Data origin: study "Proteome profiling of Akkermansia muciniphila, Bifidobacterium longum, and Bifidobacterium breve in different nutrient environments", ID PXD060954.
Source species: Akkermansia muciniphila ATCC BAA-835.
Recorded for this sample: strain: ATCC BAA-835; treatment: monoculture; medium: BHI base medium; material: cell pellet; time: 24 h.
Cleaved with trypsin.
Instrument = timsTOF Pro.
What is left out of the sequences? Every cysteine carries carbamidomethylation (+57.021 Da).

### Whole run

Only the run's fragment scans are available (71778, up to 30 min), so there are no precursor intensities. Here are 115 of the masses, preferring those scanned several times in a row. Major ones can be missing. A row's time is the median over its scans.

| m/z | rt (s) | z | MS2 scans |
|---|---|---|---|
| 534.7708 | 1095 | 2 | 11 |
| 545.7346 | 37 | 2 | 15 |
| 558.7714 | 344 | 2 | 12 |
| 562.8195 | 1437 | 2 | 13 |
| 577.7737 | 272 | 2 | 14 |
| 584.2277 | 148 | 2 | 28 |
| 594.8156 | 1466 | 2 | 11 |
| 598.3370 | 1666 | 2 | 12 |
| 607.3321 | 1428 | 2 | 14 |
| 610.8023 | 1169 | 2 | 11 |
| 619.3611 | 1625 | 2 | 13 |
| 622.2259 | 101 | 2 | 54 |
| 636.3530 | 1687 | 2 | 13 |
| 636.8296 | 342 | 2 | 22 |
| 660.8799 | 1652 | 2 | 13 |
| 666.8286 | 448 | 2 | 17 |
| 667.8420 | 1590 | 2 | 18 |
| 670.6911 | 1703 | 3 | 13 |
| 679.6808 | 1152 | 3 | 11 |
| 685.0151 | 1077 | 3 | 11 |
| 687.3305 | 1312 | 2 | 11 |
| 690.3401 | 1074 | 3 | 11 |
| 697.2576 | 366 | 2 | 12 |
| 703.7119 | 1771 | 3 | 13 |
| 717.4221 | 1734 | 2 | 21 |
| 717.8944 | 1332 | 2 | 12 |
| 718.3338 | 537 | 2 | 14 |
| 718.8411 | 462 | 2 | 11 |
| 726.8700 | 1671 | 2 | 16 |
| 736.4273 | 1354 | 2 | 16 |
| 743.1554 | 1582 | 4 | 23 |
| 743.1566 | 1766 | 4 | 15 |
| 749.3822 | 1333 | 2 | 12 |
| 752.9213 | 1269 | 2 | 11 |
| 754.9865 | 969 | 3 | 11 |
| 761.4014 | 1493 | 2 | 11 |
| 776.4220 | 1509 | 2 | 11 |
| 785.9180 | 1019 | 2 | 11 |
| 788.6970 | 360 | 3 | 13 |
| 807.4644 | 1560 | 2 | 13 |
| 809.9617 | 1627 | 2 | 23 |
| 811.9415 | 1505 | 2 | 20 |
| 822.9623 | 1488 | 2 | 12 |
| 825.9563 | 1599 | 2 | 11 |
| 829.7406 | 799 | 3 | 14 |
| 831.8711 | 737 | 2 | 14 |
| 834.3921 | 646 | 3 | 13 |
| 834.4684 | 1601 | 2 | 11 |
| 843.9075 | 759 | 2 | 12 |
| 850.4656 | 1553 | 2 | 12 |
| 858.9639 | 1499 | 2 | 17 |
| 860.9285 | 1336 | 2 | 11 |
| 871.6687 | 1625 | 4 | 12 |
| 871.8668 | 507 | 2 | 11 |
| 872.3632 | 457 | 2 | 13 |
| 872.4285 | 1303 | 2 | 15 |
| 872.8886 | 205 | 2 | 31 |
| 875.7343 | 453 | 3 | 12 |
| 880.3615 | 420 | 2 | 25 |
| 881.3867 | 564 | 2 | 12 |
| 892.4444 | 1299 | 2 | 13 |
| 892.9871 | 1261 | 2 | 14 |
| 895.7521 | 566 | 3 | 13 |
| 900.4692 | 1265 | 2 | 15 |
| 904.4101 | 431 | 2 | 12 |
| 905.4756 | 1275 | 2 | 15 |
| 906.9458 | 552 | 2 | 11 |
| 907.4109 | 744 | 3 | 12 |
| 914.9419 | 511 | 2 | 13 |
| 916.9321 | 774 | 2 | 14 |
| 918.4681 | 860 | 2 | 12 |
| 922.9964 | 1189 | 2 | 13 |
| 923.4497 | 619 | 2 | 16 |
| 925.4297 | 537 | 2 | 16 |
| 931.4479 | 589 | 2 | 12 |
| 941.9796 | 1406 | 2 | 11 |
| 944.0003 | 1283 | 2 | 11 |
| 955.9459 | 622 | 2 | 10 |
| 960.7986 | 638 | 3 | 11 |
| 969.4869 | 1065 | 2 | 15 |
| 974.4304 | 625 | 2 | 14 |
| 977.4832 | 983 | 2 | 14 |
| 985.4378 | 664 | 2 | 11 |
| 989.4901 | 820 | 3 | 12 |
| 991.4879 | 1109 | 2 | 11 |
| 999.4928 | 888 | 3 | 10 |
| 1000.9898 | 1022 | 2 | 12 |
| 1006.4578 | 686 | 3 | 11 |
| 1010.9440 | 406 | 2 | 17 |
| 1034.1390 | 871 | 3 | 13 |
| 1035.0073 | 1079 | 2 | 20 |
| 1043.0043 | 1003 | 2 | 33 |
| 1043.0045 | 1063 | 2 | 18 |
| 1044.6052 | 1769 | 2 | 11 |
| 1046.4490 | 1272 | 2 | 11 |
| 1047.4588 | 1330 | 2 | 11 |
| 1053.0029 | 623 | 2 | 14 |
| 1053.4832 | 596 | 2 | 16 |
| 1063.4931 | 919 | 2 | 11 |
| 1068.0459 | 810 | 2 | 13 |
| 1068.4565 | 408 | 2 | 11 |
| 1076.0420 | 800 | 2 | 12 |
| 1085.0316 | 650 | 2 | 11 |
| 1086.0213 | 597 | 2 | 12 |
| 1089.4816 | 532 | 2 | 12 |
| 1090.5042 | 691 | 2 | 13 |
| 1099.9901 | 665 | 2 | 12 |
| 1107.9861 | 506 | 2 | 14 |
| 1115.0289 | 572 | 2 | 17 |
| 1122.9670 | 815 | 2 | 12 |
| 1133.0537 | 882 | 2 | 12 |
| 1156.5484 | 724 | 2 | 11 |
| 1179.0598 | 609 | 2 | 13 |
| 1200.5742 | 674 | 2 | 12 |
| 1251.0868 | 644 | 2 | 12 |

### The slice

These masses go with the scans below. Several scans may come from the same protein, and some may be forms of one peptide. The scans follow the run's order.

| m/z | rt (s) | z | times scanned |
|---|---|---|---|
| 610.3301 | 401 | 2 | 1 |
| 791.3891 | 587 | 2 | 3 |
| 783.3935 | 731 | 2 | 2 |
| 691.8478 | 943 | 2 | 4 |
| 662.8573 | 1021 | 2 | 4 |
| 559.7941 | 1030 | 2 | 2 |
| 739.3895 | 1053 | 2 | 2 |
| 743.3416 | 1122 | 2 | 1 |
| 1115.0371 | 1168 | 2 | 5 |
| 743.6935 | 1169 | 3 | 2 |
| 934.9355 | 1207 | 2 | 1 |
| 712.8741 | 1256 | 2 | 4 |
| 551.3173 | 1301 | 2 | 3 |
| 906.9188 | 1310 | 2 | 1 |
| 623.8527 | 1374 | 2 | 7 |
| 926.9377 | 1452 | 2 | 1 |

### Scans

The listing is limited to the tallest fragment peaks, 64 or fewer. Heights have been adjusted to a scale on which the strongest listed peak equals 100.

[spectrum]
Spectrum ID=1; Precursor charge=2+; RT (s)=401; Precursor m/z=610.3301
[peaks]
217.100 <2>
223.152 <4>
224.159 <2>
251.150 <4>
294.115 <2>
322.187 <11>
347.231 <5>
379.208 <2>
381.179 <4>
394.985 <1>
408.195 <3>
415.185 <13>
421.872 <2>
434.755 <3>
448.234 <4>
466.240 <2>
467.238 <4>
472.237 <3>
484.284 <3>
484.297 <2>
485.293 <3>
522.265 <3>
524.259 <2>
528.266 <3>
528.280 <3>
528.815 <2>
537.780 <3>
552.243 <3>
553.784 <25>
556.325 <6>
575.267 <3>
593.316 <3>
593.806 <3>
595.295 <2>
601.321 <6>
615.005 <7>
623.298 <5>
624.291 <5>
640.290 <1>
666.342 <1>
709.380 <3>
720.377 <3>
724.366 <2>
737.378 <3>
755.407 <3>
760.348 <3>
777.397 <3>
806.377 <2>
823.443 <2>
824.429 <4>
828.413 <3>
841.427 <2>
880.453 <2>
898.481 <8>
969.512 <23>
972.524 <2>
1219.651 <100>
Plausible peptides: {"LHAGSQAAHSLK": 0.99}
From: Glycoside hydrolase family 97 protein (Amuc_1420, B2UKX0)
Annotated peaks:
| m/z | ion |
|---|---|
| 347.23 | y3 |
| 484.28 | y4 |
| 898.48 | y9 |
| 969.51 | y10 |
| 553.78 | y11(2+) |
| 251.15 | b2 |
| 322.19 | b3 |
| 379.21 | b4 |
| 466.24 | b5 |
| 823.44 | y8-H2O |
| 824.43 | y8-NH3 |
| 880.45 | y9-H2O |
| 448.23 | b5-H2O |
| 528.27 | b11-H2O(2+) |
| 223.15 | a2 |
| 601.32 | precursor-H2O(2+) |
| 1219.65 | precursor |
| 408.20 | internal-QAAH |

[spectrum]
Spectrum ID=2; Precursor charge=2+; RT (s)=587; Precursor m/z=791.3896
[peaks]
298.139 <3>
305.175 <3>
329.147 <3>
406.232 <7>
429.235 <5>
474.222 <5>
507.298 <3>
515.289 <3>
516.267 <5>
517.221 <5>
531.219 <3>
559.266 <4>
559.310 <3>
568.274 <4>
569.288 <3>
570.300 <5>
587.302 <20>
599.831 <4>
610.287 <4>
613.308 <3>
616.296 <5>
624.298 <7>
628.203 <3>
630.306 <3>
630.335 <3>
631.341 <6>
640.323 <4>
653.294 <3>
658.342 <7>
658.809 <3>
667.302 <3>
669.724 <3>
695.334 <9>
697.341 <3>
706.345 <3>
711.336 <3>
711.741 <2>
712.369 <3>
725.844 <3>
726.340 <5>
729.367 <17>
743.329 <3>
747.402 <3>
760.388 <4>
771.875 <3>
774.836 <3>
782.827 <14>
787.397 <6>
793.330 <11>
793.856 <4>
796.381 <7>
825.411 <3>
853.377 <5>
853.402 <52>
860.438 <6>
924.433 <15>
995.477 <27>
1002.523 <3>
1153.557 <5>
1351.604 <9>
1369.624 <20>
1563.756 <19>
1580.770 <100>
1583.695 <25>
Plausible peptides: {"LVTDSAAAGTAM(ox)ATGTK": 0.99}
From: Alkaline phosphatase (Amuc_0870, B2UQG8)
Annotated peaks:
| m/z | ion |
|---|---|
| 406.23 | y4 |
| 624.30 | y6 |
| 695.33 | y7 |
| 796.38 | y8 |
| 853.40 | y9 |
| 924.43 | y10 |
| 995.48 | y11 |
| 1153.56 | y13 |
| 1369.62 | y15 |
| 429.24 | b4 |
| 516.27 | b5 |
| 587.30 | b6 |
| 658.34 | b7 |
| 729.37 | b8 |
| 631.34 | y7-CH4SO |
| 860.44 | y10-CH4SO |
| 1002.52 | y12-CH4SO |
| 568.27 | y13-H2O(2+) |
| 1351.60 | y15-H2O |
| 725.84 | y16-H2O(2+) |
| 726.34 | y16-NH3(2+) |
| 569.29 | b6-H2O |
| 640.32 | b7-H2O |
| 559.31 | a6 |

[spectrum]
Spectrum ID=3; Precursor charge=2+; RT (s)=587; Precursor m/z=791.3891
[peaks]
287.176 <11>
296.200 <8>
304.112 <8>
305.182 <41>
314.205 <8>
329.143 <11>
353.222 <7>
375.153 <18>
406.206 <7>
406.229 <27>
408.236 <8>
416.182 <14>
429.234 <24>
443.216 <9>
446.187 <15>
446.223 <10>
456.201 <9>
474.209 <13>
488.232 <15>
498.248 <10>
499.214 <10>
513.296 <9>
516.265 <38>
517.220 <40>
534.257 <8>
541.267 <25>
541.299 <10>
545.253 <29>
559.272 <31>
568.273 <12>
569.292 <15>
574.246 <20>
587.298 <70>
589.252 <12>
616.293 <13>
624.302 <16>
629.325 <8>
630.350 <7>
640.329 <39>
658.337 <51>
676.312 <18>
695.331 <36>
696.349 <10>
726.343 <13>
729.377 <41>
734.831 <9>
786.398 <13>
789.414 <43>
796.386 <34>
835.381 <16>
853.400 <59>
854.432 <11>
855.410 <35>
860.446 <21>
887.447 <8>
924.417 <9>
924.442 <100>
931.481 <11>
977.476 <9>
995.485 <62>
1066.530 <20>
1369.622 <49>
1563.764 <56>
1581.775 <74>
The same precursor as scan 2 and at about the same time. Recurring here: scan 2's y4, y6, y7, y8, y9, y10, y11 and y15.
Plausible peptides: {"LVTDSAAAGTAM(ox)ATGTK": 0.99}
From: Alkaline phosphatase (Amuc_0870, B2UQG8)
Annotated peaks:
| m/z | ion |
|---|---|
| 305.18 | y3 |
| 406.23 | y4 |
| 624.30 | y6 |
| 695.33 | y7 |
| 796.39 | y8 |
| 853.40 | y9 |
| 924.44 | y10 |
| 995.49 | y11 |
| 498.25 | y11(2+) |
| 1066.53 | y12 |
| 1369.62 | y15 |
| 314.21 | b3 |
| 429.23 | b4 |
| 516.27 | b5 |
| 587.30 | b6 |
| 658.34 | b7 |
| 729.38 | b8 |
| 786.40 | b9 |
| 887.45 | b10 |
| 287.18 | y3-H2O |
| 789.41 | y9-CH4SO |
| 860.45 | y10-CH4SO |
| 931.48 | y11-CH4SO |
| 977.48 | y11-H2O |
| 568.27 | y13-H2O(2+) |
| 676.31 | y15-H2O(2+) |
| 726.34 | y16-NH3(2+) |
| 296.20 | b3-H2O |
| 569.29 | b6-H2O |
| 640.33 | b7-H2O |
| 1581.78 | precursor |
| 304.11 | internal-TDS |
| 375.15 | internal-TDSA |

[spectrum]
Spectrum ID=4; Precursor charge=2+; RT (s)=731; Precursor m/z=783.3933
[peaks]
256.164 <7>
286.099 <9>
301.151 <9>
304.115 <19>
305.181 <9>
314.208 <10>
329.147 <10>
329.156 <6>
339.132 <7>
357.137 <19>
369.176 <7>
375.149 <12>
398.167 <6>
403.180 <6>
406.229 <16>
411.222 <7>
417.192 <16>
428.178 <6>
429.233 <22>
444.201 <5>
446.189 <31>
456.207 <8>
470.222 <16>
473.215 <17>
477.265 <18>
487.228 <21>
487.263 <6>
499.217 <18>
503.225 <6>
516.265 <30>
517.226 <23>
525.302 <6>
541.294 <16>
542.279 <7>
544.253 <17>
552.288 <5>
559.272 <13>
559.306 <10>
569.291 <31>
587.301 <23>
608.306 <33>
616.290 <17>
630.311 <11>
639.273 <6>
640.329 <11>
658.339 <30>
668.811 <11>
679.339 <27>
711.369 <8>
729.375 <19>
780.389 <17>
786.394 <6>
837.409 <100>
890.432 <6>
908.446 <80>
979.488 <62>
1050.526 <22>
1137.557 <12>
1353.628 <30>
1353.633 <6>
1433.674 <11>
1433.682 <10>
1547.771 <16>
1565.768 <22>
Against scan 3, this peptide measures about 15.99 Da lighter. Shared peaks include scan 3's b4, b5, b6, b7, b8, b9, y3 and y4. Moved by the same mass: scan 3's y6 to 608.31, y7 to 679.34, y8 to 780.39, y9 to 837.41, y10 to 908.45.
Plausible peptides: {"LVTDSAAAGTAMATGTK": 0.99}
From: Alkaline phosphatase (Amuc_0870, B2UQG8)
Annotated peaks:
| m/z | ion |
|---|---|
| 305.18 | y3 |
| 406.23 | y4 |
| 477.27 | y5 |
| 608.31 | y6 |
| 679.34 | y7 |
| 780.39 | y8 |
| 837.41 | y9 |
| 908.45 | y10 |
| 979.49 | y11 |
| 1050.53 | y12 |
| 1137.56 | y13 |
| 1353.63 | y15 |
| 314.21 | b3 |
| 429.23 | b4 |
| 516.27 | b5 |
| 587.30 | b6 |
| 658.34 | b7 |
| 729.38 | b8 |
| 786.39 | b9 |
| 890.43 | y10-H2O |
| 668.81 | y15-NH3(2+) |
| 411.22 | b4-H2O |
| 640.33 | b7-H2O |
| 711.37 | b8-H2O |
| 559.31 | a6 |
| 301.15 | internal-SAAA |
| 304.12 | internal-TDS |
| 375.15 | internal-TDSA |
| 403.18 | internal-VTDS |

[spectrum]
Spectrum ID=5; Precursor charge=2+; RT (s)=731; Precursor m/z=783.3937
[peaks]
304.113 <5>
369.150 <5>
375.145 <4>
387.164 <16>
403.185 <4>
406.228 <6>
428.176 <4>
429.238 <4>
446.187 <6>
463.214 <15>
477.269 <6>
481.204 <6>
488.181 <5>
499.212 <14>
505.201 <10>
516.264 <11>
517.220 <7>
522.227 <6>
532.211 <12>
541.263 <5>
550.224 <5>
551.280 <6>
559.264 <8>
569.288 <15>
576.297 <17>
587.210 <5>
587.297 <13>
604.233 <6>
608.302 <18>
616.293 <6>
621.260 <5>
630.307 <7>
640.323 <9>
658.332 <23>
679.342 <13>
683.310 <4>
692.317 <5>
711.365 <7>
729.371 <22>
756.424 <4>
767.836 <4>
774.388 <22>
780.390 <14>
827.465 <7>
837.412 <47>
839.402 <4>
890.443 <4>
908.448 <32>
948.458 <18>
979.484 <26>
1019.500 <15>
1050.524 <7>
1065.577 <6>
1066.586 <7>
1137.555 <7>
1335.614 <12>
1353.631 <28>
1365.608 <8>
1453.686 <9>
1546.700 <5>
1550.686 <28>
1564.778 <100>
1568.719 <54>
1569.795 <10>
Same precursor as scan 4 and at about the same time. Recurring here: that scan's y7, y8, y9, y10, y11, y12, y13 and y15.
Plausible peptides: {"LVTDSAAAGTAMATGTK": 0.99}
From: Alkaline phosphatase (Amuc_0870, B2UQG8)
Annotated peaks:
| m/z | ion |
|---|---|
| 406.23 | y4 |
| 477.27 | y5 |
| 608.30 | y6 |
| 679.34 | y7 |
| 780.39 | y8 |
| 837.41 | y9 |
| 908.45 | y10 |
| 979.48 | y11 |
| 1050.52 | y12 |
| 1137.56 | y13 |
| 569.29 | y13(2+) |
| 1353.63 | y15 |
| 429.24 | b4 |
| 516.26 | b5 |
| 587.30 | b6 |
| 658.33 | b7 |
| 729.37 | b8 |
| 890.44 | y10-H2O |
| 1335.61 | y15-H2O |
| 640.32 | b7-H2O |
| 711.37 | b8-H2O |
| 774.39 | precursor-H2O(2+) |
| 304.11 | internal-TDS |

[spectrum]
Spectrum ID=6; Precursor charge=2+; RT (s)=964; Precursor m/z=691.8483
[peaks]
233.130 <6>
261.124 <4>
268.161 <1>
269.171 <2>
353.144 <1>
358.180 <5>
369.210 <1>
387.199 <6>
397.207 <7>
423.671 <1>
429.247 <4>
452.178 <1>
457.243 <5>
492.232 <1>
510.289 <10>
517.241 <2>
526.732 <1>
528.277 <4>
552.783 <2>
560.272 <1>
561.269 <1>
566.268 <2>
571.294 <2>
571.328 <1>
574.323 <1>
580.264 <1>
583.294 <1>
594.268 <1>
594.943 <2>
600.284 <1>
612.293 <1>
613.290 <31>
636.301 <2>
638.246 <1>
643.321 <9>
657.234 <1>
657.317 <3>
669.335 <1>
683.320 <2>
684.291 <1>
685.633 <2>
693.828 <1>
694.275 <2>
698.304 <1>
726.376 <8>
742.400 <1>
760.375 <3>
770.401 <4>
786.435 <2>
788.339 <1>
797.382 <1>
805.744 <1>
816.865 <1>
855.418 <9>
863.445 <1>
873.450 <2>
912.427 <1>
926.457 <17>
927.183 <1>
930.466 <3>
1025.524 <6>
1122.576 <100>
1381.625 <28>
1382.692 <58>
Plausible peptides: {"PYPVAEIPEPDR": 0.99}
From: Alkaline phosphatase (Amuc_0870, B2UQG8)
Annotated peaks:
| m/z | ion |
|---|---|
| 387.20 | y3 |
| 613.29 | y5 |
| 726.38 | y6 |
| 855.42 | y7 |
| 926.46 | y8 |
| 1025.52 | y9 |
| 1122.58 | y10 |
| 643.32 | y11(2+) |
| 261.12 | b2 |
| 358.18 | b3 |
| 457.24 | b4 |
| 528.28 | b5 |
| 657.32 | b6 |
| 770.40 | b7 |
| 552.78 | y10-H2O(2+) |
| 233.13 | a2 |
| 429.25 | a4 |
| 1382.69 | precursor |
| 397.21 | internal-PVAE |
| 510.29 | internal-PVAEI |

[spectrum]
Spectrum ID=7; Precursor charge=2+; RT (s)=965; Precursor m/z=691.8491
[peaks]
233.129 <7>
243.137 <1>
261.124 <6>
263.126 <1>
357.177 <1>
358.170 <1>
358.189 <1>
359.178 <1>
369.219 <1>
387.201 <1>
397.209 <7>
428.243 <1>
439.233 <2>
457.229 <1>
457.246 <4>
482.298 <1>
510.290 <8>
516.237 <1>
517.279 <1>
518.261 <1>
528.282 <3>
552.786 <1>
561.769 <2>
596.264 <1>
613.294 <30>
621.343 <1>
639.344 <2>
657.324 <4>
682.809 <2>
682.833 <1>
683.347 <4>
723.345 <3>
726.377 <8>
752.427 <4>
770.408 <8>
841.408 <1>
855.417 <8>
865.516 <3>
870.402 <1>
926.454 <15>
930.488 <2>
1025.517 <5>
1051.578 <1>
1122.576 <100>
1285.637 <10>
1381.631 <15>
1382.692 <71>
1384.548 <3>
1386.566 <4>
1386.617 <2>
The same precursor as scan 6 and at about the same time. The peaks in common include that scan's b7, y3, y5, y6, y7, y8, y9 and y10.
Plausible peptides: {"PYPVAEIPEPDR": 0.99}
From: Alkaline phosphatase (Amuc_0870, B2UQG8)
Annotated peaks:
| m/z | ion |
|---|---|
| 387.20 | y3 |
| 516.24 | y4 |
| 613.29 | y5 |
| 726.38 | y6 |
| 855.42 | y7 |
| 926.45 | y8 |
| 1025.52 | y9 |
| 1122.58 | y10 |
| 1285.64 | y11 |
| 261.12 | b2 |
| 358.17 | b3 |
| 457.25 | b4 |
| 528.28 | b5 |
| 657.32 | b6 |
| 770.41 | b7 |
| 596.26 | y5-NH3 |
| 552.79 | y10-H2O(2+) |
| 439.23 | b4-H2O |
| 233.13 | a2 |
| 683.35 | precursor-NH3(2+) |
| 1382.69 | precursor |
| 397.21 | internal-PVAE |
| 510.29 | internal-PVAEI |

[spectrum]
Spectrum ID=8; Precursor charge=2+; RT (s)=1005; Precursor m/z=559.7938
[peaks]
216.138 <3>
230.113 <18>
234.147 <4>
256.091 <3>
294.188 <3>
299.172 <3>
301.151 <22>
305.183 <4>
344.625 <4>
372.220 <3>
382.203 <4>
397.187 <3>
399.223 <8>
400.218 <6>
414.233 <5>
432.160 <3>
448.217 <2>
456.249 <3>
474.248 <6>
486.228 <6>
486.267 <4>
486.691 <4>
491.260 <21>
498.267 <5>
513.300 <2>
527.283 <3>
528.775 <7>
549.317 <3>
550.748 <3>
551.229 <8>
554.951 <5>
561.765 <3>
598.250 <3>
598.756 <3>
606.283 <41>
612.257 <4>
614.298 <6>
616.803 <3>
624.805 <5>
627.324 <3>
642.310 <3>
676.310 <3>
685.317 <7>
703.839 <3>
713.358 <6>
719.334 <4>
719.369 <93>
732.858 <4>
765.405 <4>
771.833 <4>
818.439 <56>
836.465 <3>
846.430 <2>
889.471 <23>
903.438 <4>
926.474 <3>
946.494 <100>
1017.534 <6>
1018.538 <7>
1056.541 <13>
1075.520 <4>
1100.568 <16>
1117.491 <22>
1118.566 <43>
Plausible peptides: {"TAGAVLDWASK": 0.99}
From: Alkaline phosphatase (Amuc_0870, B2UQG8)
Annotated peaks:
| m/z | ion |
|---|---|
| 234.15 | y2 |
| 305.18 | y3 |
| 491.26 | y4 |
| 606.28 | y5 |
| 719.37 | y6 |
| 818.44 | y7 |
| 889.47 | y8 |
| 946.49 | y9 |
| 1017.53 | y10 |
| 230.11 | b3 |
| 301.15 | b4 |
| 400.22 | b5 |
| 513.30 | b6 |
| 216.14 | y2-H2O |
| 382.20 | b5-H2O |
| 299.17 | internal-AGAV |
| 399.22 | internal-AVLD |
| 1018.54 | y10+i |

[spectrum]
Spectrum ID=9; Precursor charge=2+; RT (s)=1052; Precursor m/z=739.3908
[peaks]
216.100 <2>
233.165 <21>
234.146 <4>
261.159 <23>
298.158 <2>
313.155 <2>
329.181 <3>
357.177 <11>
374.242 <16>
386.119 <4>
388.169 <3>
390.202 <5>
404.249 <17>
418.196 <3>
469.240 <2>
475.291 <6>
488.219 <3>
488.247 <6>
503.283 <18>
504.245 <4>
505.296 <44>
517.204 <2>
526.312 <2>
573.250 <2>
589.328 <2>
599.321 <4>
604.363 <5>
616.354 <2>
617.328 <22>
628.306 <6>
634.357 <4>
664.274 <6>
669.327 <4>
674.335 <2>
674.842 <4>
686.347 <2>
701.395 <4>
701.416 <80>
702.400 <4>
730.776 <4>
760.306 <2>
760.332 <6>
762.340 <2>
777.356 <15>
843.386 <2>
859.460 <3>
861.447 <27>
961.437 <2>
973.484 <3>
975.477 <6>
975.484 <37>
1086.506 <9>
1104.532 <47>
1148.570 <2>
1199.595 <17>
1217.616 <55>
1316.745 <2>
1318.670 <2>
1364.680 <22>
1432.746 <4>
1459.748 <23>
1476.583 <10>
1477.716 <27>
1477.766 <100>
Plausible peptides: {"LFIENCPVTGISK": 0.99}
From: Alkaline phosphatase (Amuc_0870, B2UQG8)
Annotated peaks:
| m/z | ion |
|---|---|
| 234.15 | y2 |
| 404.25 | y4 |
| 505.30 | y5 |
| 604.36 | y6 |
| 701.42 | y7 |
| 861.45 | y8 |
| 975.48 | y9 |
| 488.25 | y9(2+) |
| 1104.53 | y10 |
| 1217.62 | y11 |
| 1364.68 | y12 |
| 261.16 | b2 |
| 374.24 | b3 |
| 503.28 | b4 |
| 617.33 | b5 |
| 777.36 | b6 |
| 973.48 | b8 |
| 1199.60 | y11-H2O |
| 674.34 | y12-NH3(2+) |
| 599.32 | b5-H2O |
| 760.33 | b6-NH3 |
| 233.17 | a2 |
| 475.29 | a4 |
| 589.33 | a5 |
| 1477.77 | precursor |
| 357.18 | internal-IEN |
| 390.20 | internal-FIE |
| 504.25 | internal-FIEN |
| 517.20 | internal-IENC |

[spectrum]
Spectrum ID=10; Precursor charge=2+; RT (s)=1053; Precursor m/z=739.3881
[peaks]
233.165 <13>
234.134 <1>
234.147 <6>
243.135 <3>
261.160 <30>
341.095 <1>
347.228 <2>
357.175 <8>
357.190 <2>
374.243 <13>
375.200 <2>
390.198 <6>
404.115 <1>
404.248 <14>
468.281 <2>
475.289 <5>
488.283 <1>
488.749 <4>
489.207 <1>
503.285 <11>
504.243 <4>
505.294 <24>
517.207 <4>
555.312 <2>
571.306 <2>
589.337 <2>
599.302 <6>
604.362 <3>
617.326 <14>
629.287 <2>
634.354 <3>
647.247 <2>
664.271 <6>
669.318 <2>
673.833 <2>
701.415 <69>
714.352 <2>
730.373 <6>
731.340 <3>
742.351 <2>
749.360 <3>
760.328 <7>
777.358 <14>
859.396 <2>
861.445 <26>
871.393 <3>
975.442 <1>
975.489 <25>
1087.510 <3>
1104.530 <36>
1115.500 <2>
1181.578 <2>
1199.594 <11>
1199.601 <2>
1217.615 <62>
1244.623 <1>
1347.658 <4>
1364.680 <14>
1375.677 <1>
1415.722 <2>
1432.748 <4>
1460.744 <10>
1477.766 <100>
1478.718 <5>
Same precursor as scan 9 and at about the same time. Shared peaks include scan 9's y5, y6, y7, y8, y9, y10, y11 and y12.
Plausible peptides: {"LFIENCPVTGISK": 0.99}
From: Alkaline phosphatase (Amuc_0870, B2UQG8)
Annotated peaks:
| m/z | ion |
|---|---|
| 347.23 | y3 |
| 404.25 | y4 |
| 505.29 | y5 |
| 604.36 | y6 |
| 701.42 | y7 |
| 861.45 | y8 |
| 975.49 | y9 |
| 1104.53 | y10 |
| 1217.62 | y11 |
| 1364.68 | y12 |
| 261.16 | b2 |
| 374.24 | b3 |
| 503.29 | b4 |
| 617.33 | b5 |
| 777.36 | b6 |
| 1244.62 | b11 |
| 1087.51 | y10-NH3 |
| 1199.60 | y11-H2O |
| 1347.66 | y12-NH3 |
| 673.83 | y12-H2O(2+) |
| 760.33 | b6-NH3 |
| 233.17 | a2 |
| 475.29 | a4 |
| 749.36 | a6 |
| 1477.77 | precursor |
| 243.14 | internal-IE |
| 357.18 | internal-IEN |
| 390.20 | internal-FIE |
| 468.28 | internal-PVTGI |
| 504.24 | internal-FIEN |
| 517.21 | internal-IENC |
| 555.31 | internal-PVTGIS |

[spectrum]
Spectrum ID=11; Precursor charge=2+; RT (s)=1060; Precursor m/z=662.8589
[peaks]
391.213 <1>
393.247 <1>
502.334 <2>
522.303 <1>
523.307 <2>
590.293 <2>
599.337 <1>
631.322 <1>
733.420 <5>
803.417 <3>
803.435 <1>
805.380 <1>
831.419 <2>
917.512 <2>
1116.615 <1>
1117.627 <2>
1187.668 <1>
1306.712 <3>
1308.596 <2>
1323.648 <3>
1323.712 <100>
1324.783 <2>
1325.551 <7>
Plausible peptides: {"HASLLADDILTR": 0.90}
From: Terpene cyclase/mutase family protein (Amuc_0696, B2UPZ8)
Annotated peaks:
| m/z | ion |
|---|---|
| 502.33 | y4 |
| 803.44 | y7 |
| 1116.62 | y10 |
| 1187.67 | y11 |
| 522.30 | b5 |
| 391.21 | b4-H2O |
| 805.38 | b8-H2O |
| 1117.63 | y10+i |

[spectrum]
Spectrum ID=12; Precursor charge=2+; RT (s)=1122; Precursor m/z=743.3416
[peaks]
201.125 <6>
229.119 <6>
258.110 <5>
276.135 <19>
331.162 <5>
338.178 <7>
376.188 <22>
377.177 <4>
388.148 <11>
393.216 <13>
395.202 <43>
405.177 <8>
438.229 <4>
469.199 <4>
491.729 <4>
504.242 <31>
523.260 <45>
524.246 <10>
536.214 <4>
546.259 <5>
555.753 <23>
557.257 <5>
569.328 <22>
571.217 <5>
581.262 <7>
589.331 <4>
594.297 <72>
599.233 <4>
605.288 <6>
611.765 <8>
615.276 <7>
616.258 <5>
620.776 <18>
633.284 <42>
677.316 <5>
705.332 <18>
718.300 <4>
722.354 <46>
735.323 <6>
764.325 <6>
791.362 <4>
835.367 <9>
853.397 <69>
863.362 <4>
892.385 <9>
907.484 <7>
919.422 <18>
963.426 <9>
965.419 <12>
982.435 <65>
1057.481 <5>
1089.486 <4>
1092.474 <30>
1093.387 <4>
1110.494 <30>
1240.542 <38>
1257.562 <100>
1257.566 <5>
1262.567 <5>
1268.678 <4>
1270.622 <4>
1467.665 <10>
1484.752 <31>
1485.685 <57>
Plausible peptides: {"DIFQEMQAQGYR": 0.99}
From: Alkaline phosphatase (Amuc_0870, B2UQG8)
Annotated peaks:
| m/z | ion |
|---|---|
| 338.18 | y2 |
| 395.20 | y3 |
| 523.26 | y4 |
| 594.30 | y5 |
| 722.35 | y6 |
| 853.40 | y7 |
| 982.44 | y8 |
| 491.73 | y8(2+) |
| 1110.49 | y9 |
| 555.75 | y9(2+) |
| 1257.57 | y10 |
| 229.12 | b2 |
| 376.19 | b3 |
| 504.24 | b4 |
| 633.28 | b5 |
| 764.33 | b6 |
| 892.39 | b7 |
| 963.43 | b8 |
| 705.33 | y6-NH3 |
| 965.42 | y8-NH3 |
| 1092.47 | y9-H2O |
| 1240.54 | y10-NH3 |
| 620.78 | y10-NH3(2+) |
| 677.32 | y11-NH3(2+) |
| 615.28 | b5-H2O |
| 616.26 | b5-NH3 |
| 201.13 | a2 |
| 605.29 | a5 |
| 258.11 | internal-QE |
| 276.14 | internal-FQ |
| 405.18 | internal-FQE |
| 536.21 | internal-FQEM |

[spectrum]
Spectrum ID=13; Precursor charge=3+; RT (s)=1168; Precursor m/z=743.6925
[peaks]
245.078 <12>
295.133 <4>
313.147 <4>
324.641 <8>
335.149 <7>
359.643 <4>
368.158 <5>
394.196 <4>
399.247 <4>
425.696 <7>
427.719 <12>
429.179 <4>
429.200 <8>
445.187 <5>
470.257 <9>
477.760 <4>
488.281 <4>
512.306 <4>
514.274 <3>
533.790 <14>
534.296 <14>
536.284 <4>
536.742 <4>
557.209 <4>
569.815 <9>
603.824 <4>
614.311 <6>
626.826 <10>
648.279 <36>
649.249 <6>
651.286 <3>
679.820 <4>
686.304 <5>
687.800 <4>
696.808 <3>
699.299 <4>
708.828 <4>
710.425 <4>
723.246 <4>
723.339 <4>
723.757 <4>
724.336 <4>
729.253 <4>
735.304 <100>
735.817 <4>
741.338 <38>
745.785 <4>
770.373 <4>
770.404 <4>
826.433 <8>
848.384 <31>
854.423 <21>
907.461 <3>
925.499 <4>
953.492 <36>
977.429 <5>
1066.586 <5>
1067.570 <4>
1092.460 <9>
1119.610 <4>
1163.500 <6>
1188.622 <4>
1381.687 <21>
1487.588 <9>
Plausible peptides: {"LAEDPSQIVLADEISPDTCR": 0.99}
From: Phosphoribosylaminoimidazole-succinocarboxamide synthase (purC, B2UP00)
Annotated peaks:
| m/z | ion |
|---|---|
| 335.15 | y2 |
| 648.28 | y5 |
| 324.64 | y5(2+) |
| 735.30 | y6 |
| 368.16 | y6(2+) |
| 848.38 | y7 |
| 977.43 | y8 |
| 1092.46 | y9 |
| 1163.50 | y10 |
| 429.20 | b4 |
| 741.34 | b7 |
| 854.42 | b8 |
| 953.49 | b9 |
| 1066.59 | b10 |
| 1381.69 | b13 |
| 359.64 | y6-NH3(2+) |
| 679.82 | y12-NH3(2+) |
| 723.34 | b7-H2O |
| 1119.61 | b11-H2O |
| 826.43 | a8 |
| 925.50 | a9 |
| 245.08 | internal-ED |
| 313.15 | internal-PSQ |

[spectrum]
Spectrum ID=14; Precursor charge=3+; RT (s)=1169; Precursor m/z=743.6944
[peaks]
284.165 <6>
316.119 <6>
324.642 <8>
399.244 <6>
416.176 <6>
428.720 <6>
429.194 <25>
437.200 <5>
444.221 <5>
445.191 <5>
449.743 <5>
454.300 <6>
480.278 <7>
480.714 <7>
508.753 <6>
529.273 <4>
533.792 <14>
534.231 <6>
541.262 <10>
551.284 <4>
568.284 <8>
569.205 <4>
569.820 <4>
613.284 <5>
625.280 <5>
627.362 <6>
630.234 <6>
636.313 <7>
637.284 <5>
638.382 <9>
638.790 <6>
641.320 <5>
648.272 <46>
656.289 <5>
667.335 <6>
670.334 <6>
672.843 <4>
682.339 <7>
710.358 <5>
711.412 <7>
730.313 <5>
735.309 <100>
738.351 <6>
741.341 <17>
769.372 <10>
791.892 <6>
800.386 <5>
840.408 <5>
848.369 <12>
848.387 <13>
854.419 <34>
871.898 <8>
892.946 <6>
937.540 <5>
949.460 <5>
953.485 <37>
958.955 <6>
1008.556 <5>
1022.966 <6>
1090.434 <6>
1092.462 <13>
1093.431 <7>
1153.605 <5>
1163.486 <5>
Same precursor as scan 13 and at about the same time. The peaks in common include scan 13's b8, b9, y5, y5(2+), y6, y7, y9 and y10.
Plausible peptides: {"LAEDPSQIVLADEISPDTCR": 0.99}
From: Phosphoribosylaminoimidazole-succinocarboxamide synthase (purC, B2UP00)
Annotated peaks:
| m/z | ion |
|---|---|
| 648.27 | y5 |
| 324.64 | y5(2+) |
| 735.31 | y6 |
| 848.39 | y7 |
| 1092.46 | y9 |
| 1163.49 | y10 |
| 638.79 | y11(2+) |
| 1022.97 | y18(2+) |
| 429.19 | b4 |
| 613.28 | b6 |
| 741.34 | b7 |
| 854.42 | b8 |
| 953.49 | b9 |
| 416.18 | y7-NH3(2+) |
| 480.71 | y8-NH3(2+) |
| 800.39 | y14-NH3(2+) |
| 949.46 | y17-H2O(2+) |
| 445.19 | internal-DEIS |
| 454.30 | internal-QIVL |
| 638.38 | internal-PSQIVL |

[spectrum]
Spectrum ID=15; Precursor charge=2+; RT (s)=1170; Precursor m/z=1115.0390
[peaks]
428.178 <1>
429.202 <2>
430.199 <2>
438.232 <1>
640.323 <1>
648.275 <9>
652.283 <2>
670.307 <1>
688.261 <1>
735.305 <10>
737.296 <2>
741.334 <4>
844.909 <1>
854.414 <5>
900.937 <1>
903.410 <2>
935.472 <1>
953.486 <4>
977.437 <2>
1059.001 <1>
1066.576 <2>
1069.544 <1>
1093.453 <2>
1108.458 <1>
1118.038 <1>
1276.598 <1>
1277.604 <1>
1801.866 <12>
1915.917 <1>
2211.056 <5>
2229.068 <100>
Same neutral mass as scan 14, at another charge and at about the same time. The peaks in common include scan 14's b4, b7, b8, b9, y5 and y6.
Plausible peptides: {"LAEDPSQIVLADEISPDTCR": 0.90}
From: Phosphoribosylaminoimidazole-succinocarboxamide synthase (purC, B2UP00)
Annotated peaks:
| m/z | ion |
|---|---|
| 648.28 | y5 |
| 735.31 | y6 |
| 977.44 | y8 |
| 1276.60 | y11 |
| 900.94 | y16(2+) |
| 1915.92 | y17 |
| 429.20 | b4 |
| 741.33 | b7 |
| 854.41 | b8 |
| 953.49 | b9 |
| 1066.58 | b10 |
| 935.47 | b9-H2O |
| 2229.07 | precursor |
| 428.18 | internal-DPSQ |
| 1277.60 | y11+i |

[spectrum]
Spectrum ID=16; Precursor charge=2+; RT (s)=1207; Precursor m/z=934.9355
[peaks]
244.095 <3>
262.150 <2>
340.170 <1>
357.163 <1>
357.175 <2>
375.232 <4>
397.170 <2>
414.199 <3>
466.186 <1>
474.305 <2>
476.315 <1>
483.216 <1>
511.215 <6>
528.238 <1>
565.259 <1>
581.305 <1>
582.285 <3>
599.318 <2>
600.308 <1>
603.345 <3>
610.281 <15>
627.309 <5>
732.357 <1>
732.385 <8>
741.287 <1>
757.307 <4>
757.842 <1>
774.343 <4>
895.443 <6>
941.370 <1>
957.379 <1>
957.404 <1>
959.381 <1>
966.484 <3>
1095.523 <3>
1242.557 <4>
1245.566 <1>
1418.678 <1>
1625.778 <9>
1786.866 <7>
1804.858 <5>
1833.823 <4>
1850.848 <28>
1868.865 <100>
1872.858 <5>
Plausible peptides: {"QDLGNVM(ox)EAYEEVLSR": 0.99}
From: Phosphoribosylaminoimidazole-succinocarboxamide synthase (purC, B2UP00)
Annotated peaks:
| m/z | ion |
|---|---|
| 262.15 | y2 |
| 375.23 | y3 |
| 474.31 | y4 |
| 603.35 | y5 |
| 732.39 | y6 |
| 895.44 | y7 |
| 966.48 | y8 |
| 1095.52 | y9 |
| 1242.56 | y10 |
| 1625.78 | y14 |
| 244.10 | b2 |
| 357.18 | b3 |
| 414.20 | b4 |
| 528.24 | b5 |
| 627.31 | b6 |
| 774.34 | b7 |
| 397.17 | b4-NH3 |
| 511.22 | b5-NH3 |
| 610.28 | b6-NH3 |
| 757.31 | b7-NH3 |
| 957.40 | b9-NH3 |
| 1868.87 | precursor |

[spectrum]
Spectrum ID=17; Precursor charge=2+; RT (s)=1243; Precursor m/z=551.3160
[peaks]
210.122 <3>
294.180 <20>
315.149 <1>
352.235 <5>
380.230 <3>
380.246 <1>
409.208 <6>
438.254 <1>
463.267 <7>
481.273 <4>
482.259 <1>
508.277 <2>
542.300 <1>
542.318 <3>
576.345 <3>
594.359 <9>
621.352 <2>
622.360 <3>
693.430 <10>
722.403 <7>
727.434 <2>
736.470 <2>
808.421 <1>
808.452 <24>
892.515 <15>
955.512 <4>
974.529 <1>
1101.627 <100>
Plausible peptides: unknown

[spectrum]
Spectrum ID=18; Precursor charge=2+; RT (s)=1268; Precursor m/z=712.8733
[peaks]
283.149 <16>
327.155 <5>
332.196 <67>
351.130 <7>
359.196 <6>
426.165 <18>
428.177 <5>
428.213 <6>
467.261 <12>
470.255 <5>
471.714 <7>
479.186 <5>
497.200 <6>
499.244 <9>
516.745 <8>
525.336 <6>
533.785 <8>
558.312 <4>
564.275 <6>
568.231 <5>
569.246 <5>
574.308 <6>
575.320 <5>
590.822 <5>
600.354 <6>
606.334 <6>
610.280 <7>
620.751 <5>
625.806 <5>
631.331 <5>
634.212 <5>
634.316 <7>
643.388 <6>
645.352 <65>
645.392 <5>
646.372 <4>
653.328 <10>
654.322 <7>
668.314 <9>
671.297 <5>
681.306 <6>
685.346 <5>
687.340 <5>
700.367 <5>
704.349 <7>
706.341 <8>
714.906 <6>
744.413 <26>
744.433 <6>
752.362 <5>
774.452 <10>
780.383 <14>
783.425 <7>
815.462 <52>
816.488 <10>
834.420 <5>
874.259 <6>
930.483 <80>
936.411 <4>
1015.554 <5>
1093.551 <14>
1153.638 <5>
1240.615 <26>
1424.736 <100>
Plausible peptides: {"LAFYDAVAENLAK": 0.99}
From: Glycoside hydrolase family 97 protein (Amuc_1420, B2UKX0)
Annotated peaks:
| m/z | ion |
|---|---|
| 645.35 | y6 |
| 744.43 | y7 |
| 815.46 | y8 |
| 930.48 | y9 |
| 1093.55 | y10 |
| 1240.62 | y11 |
| 332.20 | b3 |
| 610.28 | b5 |
| 780.38 | b7 |
| 704.35 | precursor-NH3(2+) |
| 1424.74 | precursor |
| 426.17 | internal-FYD |
| 428.21 | internal-AENL |
| 497.20 | internal-AFYD |

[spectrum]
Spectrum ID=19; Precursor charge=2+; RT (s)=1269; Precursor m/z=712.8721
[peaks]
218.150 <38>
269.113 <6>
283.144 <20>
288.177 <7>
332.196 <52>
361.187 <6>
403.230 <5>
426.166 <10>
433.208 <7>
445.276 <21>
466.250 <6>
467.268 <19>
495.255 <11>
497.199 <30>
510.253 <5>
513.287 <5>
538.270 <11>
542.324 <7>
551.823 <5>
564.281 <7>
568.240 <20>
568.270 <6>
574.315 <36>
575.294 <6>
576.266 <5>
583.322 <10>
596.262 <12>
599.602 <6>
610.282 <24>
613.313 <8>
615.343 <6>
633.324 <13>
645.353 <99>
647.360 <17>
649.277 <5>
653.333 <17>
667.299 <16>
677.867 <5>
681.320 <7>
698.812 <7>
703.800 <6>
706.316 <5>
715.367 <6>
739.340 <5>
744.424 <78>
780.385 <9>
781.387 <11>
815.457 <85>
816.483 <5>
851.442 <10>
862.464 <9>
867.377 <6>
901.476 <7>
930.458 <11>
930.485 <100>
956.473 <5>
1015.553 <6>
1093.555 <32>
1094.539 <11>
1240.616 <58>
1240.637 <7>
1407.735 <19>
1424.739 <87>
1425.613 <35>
Same precursor as scan 18 and at about the same time. Shared peaks include scan 18's b5, b7, y6, y7, y8, y9, y10 and y11.
Plausible peptides: {"LAFYDAVAENLAK": 0.99}
From: Glycoside hydrolase family 97 protein (Amuc_1420, B2UKX0)
Annotated peaks:
| m/z | ion |
|---|---|
| 218.15 | y2 |
| 445.28 | y4 |
| 574.32 | y5 |
| 645.35 | y6 |
| 744.42 | y7 |
| 815.46 | y8 |
| 930.49 | y9 |
| 1093.56 | y10 |
| 1240.62 | y11 |
| 332.20 | b3 |
| 495.26 | b4 |
| 610.28 | b5 |
| 681.32 | b6 |
| 780.39 | b7 |
| 851.44 | b8 |
| 538.27 | y10-H2O(2+) |
| 1424.74 | precursor |
| 426.17 | internal-FYD |
| 497.20 | internal-AFYD |

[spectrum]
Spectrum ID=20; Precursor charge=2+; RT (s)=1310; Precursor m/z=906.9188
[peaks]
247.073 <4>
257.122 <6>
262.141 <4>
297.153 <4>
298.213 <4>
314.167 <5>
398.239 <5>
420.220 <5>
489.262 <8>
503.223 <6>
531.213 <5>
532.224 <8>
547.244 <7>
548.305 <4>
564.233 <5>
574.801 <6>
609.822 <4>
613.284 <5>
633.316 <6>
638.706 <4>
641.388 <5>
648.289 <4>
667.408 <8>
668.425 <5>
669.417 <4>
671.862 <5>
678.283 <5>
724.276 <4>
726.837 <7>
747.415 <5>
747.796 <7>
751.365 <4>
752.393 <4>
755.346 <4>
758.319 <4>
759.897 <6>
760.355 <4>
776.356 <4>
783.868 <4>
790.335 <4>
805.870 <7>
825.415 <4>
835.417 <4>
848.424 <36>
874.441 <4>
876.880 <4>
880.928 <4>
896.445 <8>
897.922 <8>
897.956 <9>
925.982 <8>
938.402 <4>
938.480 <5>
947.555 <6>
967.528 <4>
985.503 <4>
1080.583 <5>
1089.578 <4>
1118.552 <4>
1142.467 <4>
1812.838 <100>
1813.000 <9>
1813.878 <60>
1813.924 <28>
Plausible peptides: {"NPDGFFLM(ox)IEGSNIDK": 0.50}
From: Alkaline phosphatase (Amuc_0870, B2UQG8), if the peptide is right
Annotated peaks:
| m/z | ion |
|---|---|
| 262.14 | y2 |
| 489.26 | y4 |
| 633.32 | y6 |
| 531.21 | b5 |
| 678.28 | b6 |
| 938.40 | b8 |
| 503.22 | y9-NH3(2+) |
| 897.92 | precursor-H2O(2+) |
| 1812.84 | precursor |

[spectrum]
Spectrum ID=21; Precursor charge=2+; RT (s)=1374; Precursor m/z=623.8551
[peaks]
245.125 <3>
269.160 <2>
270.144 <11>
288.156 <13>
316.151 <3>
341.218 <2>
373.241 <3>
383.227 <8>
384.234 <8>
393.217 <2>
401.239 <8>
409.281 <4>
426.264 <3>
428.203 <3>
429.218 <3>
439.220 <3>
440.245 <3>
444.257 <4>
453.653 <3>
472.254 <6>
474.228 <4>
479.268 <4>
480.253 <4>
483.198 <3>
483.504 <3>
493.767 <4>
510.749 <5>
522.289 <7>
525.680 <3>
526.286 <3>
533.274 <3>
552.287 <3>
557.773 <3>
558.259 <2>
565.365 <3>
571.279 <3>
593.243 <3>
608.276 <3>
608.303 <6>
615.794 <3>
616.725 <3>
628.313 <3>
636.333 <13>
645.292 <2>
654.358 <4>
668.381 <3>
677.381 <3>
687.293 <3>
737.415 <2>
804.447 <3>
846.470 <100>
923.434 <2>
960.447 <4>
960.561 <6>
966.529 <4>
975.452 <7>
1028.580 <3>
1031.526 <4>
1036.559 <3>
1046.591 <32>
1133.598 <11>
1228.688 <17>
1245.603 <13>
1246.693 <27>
Plausible peptides: {"TVSIPLNFLDK": 0.99}
From: Glycoside hydrolase family 97 protein (Amuc_1420, B2UKX0)
Annotated peaks:
| m/z | ion |
|---|---|
| 522.29 | y4 |
| 636.33 | y5 |
| 846.47 | y7 |
| 1046.59 | y9 |
| 288.16 | b3 |
| 401.24 | b4 |
| 1028.58 | y9-H2O |
| 270.14 | b3-H2O |
| 383.23 | b4-H2O |
| 373.24 | a4 |
| 1246.69 | precursor |
| 472.25 | internal-PLNF |

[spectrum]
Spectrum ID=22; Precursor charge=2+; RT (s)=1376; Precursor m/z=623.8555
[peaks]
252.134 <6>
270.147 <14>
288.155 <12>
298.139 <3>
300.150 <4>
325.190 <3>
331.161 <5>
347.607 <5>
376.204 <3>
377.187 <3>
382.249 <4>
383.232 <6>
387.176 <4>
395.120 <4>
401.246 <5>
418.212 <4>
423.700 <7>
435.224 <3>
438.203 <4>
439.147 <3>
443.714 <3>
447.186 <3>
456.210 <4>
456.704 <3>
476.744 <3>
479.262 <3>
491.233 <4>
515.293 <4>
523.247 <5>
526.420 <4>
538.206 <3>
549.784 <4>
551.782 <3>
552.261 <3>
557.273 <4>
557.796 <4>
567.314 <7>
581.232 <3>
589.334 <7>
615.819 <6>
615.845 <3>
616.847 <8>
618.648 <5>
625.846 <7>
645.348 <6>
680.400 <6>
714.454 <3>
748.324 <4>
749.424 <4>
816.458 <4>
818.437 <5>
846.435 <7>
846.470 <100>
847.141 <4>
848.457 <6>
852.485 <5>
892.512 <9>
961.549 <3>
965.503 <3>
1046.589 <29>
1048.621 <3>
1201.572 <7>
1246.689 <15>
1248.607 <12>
The same precursor as scan 21 and at about the same time. Recurring here: scan 21's b3, b4, y7 and y9.
Plausible peptides: {"TVSIPLNFLDK": 0.90}
From: Glycoside hydrolase family 97 protein (Amuc_1420, B2UKX0)
Annotated peaks:
| m/z | ion |
|---|---|
| 749.42 | y6 |
| 846.47 | y7 |
| 1046.59 | y9 |
| 288.16 | b3 |
| 401.25 | b4 |
| 515.29 | y9-NH3(2+) |
| 270.15 | b3-H2O |
| 383.23 | b4-H2O |
| 325.19 | internal-PLN |

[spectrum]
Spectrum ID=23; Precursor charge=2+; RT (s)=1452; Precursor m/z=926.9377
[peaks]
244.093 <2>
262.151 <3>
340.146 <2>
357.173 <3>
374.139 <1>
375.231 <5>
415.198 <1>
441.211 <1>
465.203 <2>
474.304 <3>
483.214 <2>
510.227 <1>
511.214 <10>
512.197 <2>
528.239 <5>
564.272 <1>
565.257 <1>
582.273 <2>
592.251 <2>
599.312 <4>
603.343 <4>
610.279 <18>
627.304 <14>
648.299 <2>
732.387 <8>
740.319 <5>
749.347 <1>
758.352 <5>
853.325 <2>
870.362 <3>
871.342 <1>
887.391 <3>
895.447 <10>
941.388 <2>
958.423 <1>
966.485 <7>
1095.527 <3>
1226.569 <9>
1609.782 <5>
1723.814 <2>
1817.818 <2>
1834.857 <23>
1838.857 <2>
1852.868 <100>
Relative to scan 16, the neutral mass is about 16.00 Da lighter. The peaks in common include scan 16's y2, y3, y4, y5, y6, y7, y8 and y9. Shifted by that mass: that scan's b7 to 758.35, y10 to 1226.57, y14 to 1609.78.
Plausible peptides: {"QDLGNVMEAYEEVLSR": 0.99}
From: Phosphoribosylaminoimidazole-succinocarboxamide synthase (purC, B2UP00)
Annotated peaks:
| m/z | ion |
|---|---|
| 262.15 | y2 |
| 375.23 | y3 |
| 474.30 | y4 |
| 603.34 | y5 |
| 732.39 | y6 |
| 895.45 | y7 |
| 966.49 | y8 |
| 1095.53 | y9 |
| 1226.57 | y10 |
| 1609.78 | y14 |
| 244.09 | b2 |
| 357.17 | b3 |
| 528.24 | b5 |
| 627.30 | b6 |
| 758.35 | b7 |
| 887.39 | b8 |
| 958.42 | b9 |
| 340.15 | b3-NH3 |
| 510.23 | b5-H2O |
| 511.21 | b5-NH3 |
| 610.28 | b6-NH3 |
| 870.36 | b8-NH3 |
| 941.39 | b9-NH3 |
| 599.31 | a6 |
| 1852.87 | precursor |

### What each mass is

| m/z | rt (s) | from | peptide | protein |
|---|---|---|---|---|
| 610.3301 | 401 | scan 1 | LHAGSQAAHSLK | Glycoside hydrolase family 97 protein (B2UKX0) |
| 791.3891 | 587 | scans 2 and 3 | LVTDSAAAGTAM(ox)ATGTK | Alkaline phosphatase (B2UQG8) |
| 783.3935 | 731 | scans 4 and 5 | LVTDSAAAGTAMATGTK | Alkaline phosphatase (B2UQG8) |
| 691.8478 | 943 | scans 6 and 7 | PYPVAEIPEPDR | Alkaline phosphatase (B2UQG8) |
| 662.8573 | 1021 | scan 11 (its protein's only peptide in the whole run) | HASLLADDILTR | Terpene cyclase/mutase family protein (B2UPZ8) (rests on one peptide) |
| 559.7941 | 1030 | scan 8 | TAGAVLDWASK | Alkaline phosphatase (B2UQG8) |
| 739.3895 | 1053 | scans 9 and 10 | LFIENCPVTGISK | Alkaline phosphatase (B2UQG8) |
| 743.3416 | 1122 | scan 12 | DIFQEMQAQGYR | Alkaline phosphatase (B2UQG8) |
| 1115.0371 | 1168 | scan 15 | LAEDPSQIVLADEISPDTCR | purC |
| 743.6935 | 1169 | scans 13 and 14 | LAEDPSQIVLADEISPDTCR | purC |
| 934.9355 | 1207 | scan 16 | QDLGNVM(ox)EAYEEVLSR | purC |
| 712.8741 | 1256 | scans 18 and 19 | LAFYDAVAENLAK | Glycoside hydrolase family 97 protein (B2UKX0) |
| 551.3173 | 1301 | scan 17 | unassigned | - |
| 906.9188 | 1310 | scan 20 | NPDGFFLM(ox)IEGSNIDK (only a guess) | Alkaline phosphatase (B2UQG8), if the peptide is right |
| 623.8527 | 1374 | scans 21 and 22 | TVSIPLNFLDK | Glycoside hydrolase family 97 protein (B2UKX0) |
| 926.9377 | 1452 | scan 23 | QDLGNVMEAYEEVLSR | purC |

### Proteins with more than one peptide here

- Scans 1, 18, 19, 21 and 22: 3 peptides of Glycoside hydrolase family 97 protein (Amuc_1420, B2UKX0). These scans cover residues 41-52, 412-424 and 583-593 of its 649 residues.
- Scans 2, 3, 4, 5, 6, 7, 8, 9, 10 and 12: 5 peptides of Alkaline phosphatase (Amuc_0870, B2UQG8). These scans cover residues 32-43, 74-86, 93-109, 195-206 and 290-300 of its 381 residues. Scan 20 may belong here too.
- Scans 13, 14, 15, 16 and 23: 2 peptides of Phosphoribosylaminoimidazole-succinocarboxamide synthase (purC, B2UP00). These scans cover residues 180-199 and 216-231 of its 236 residues.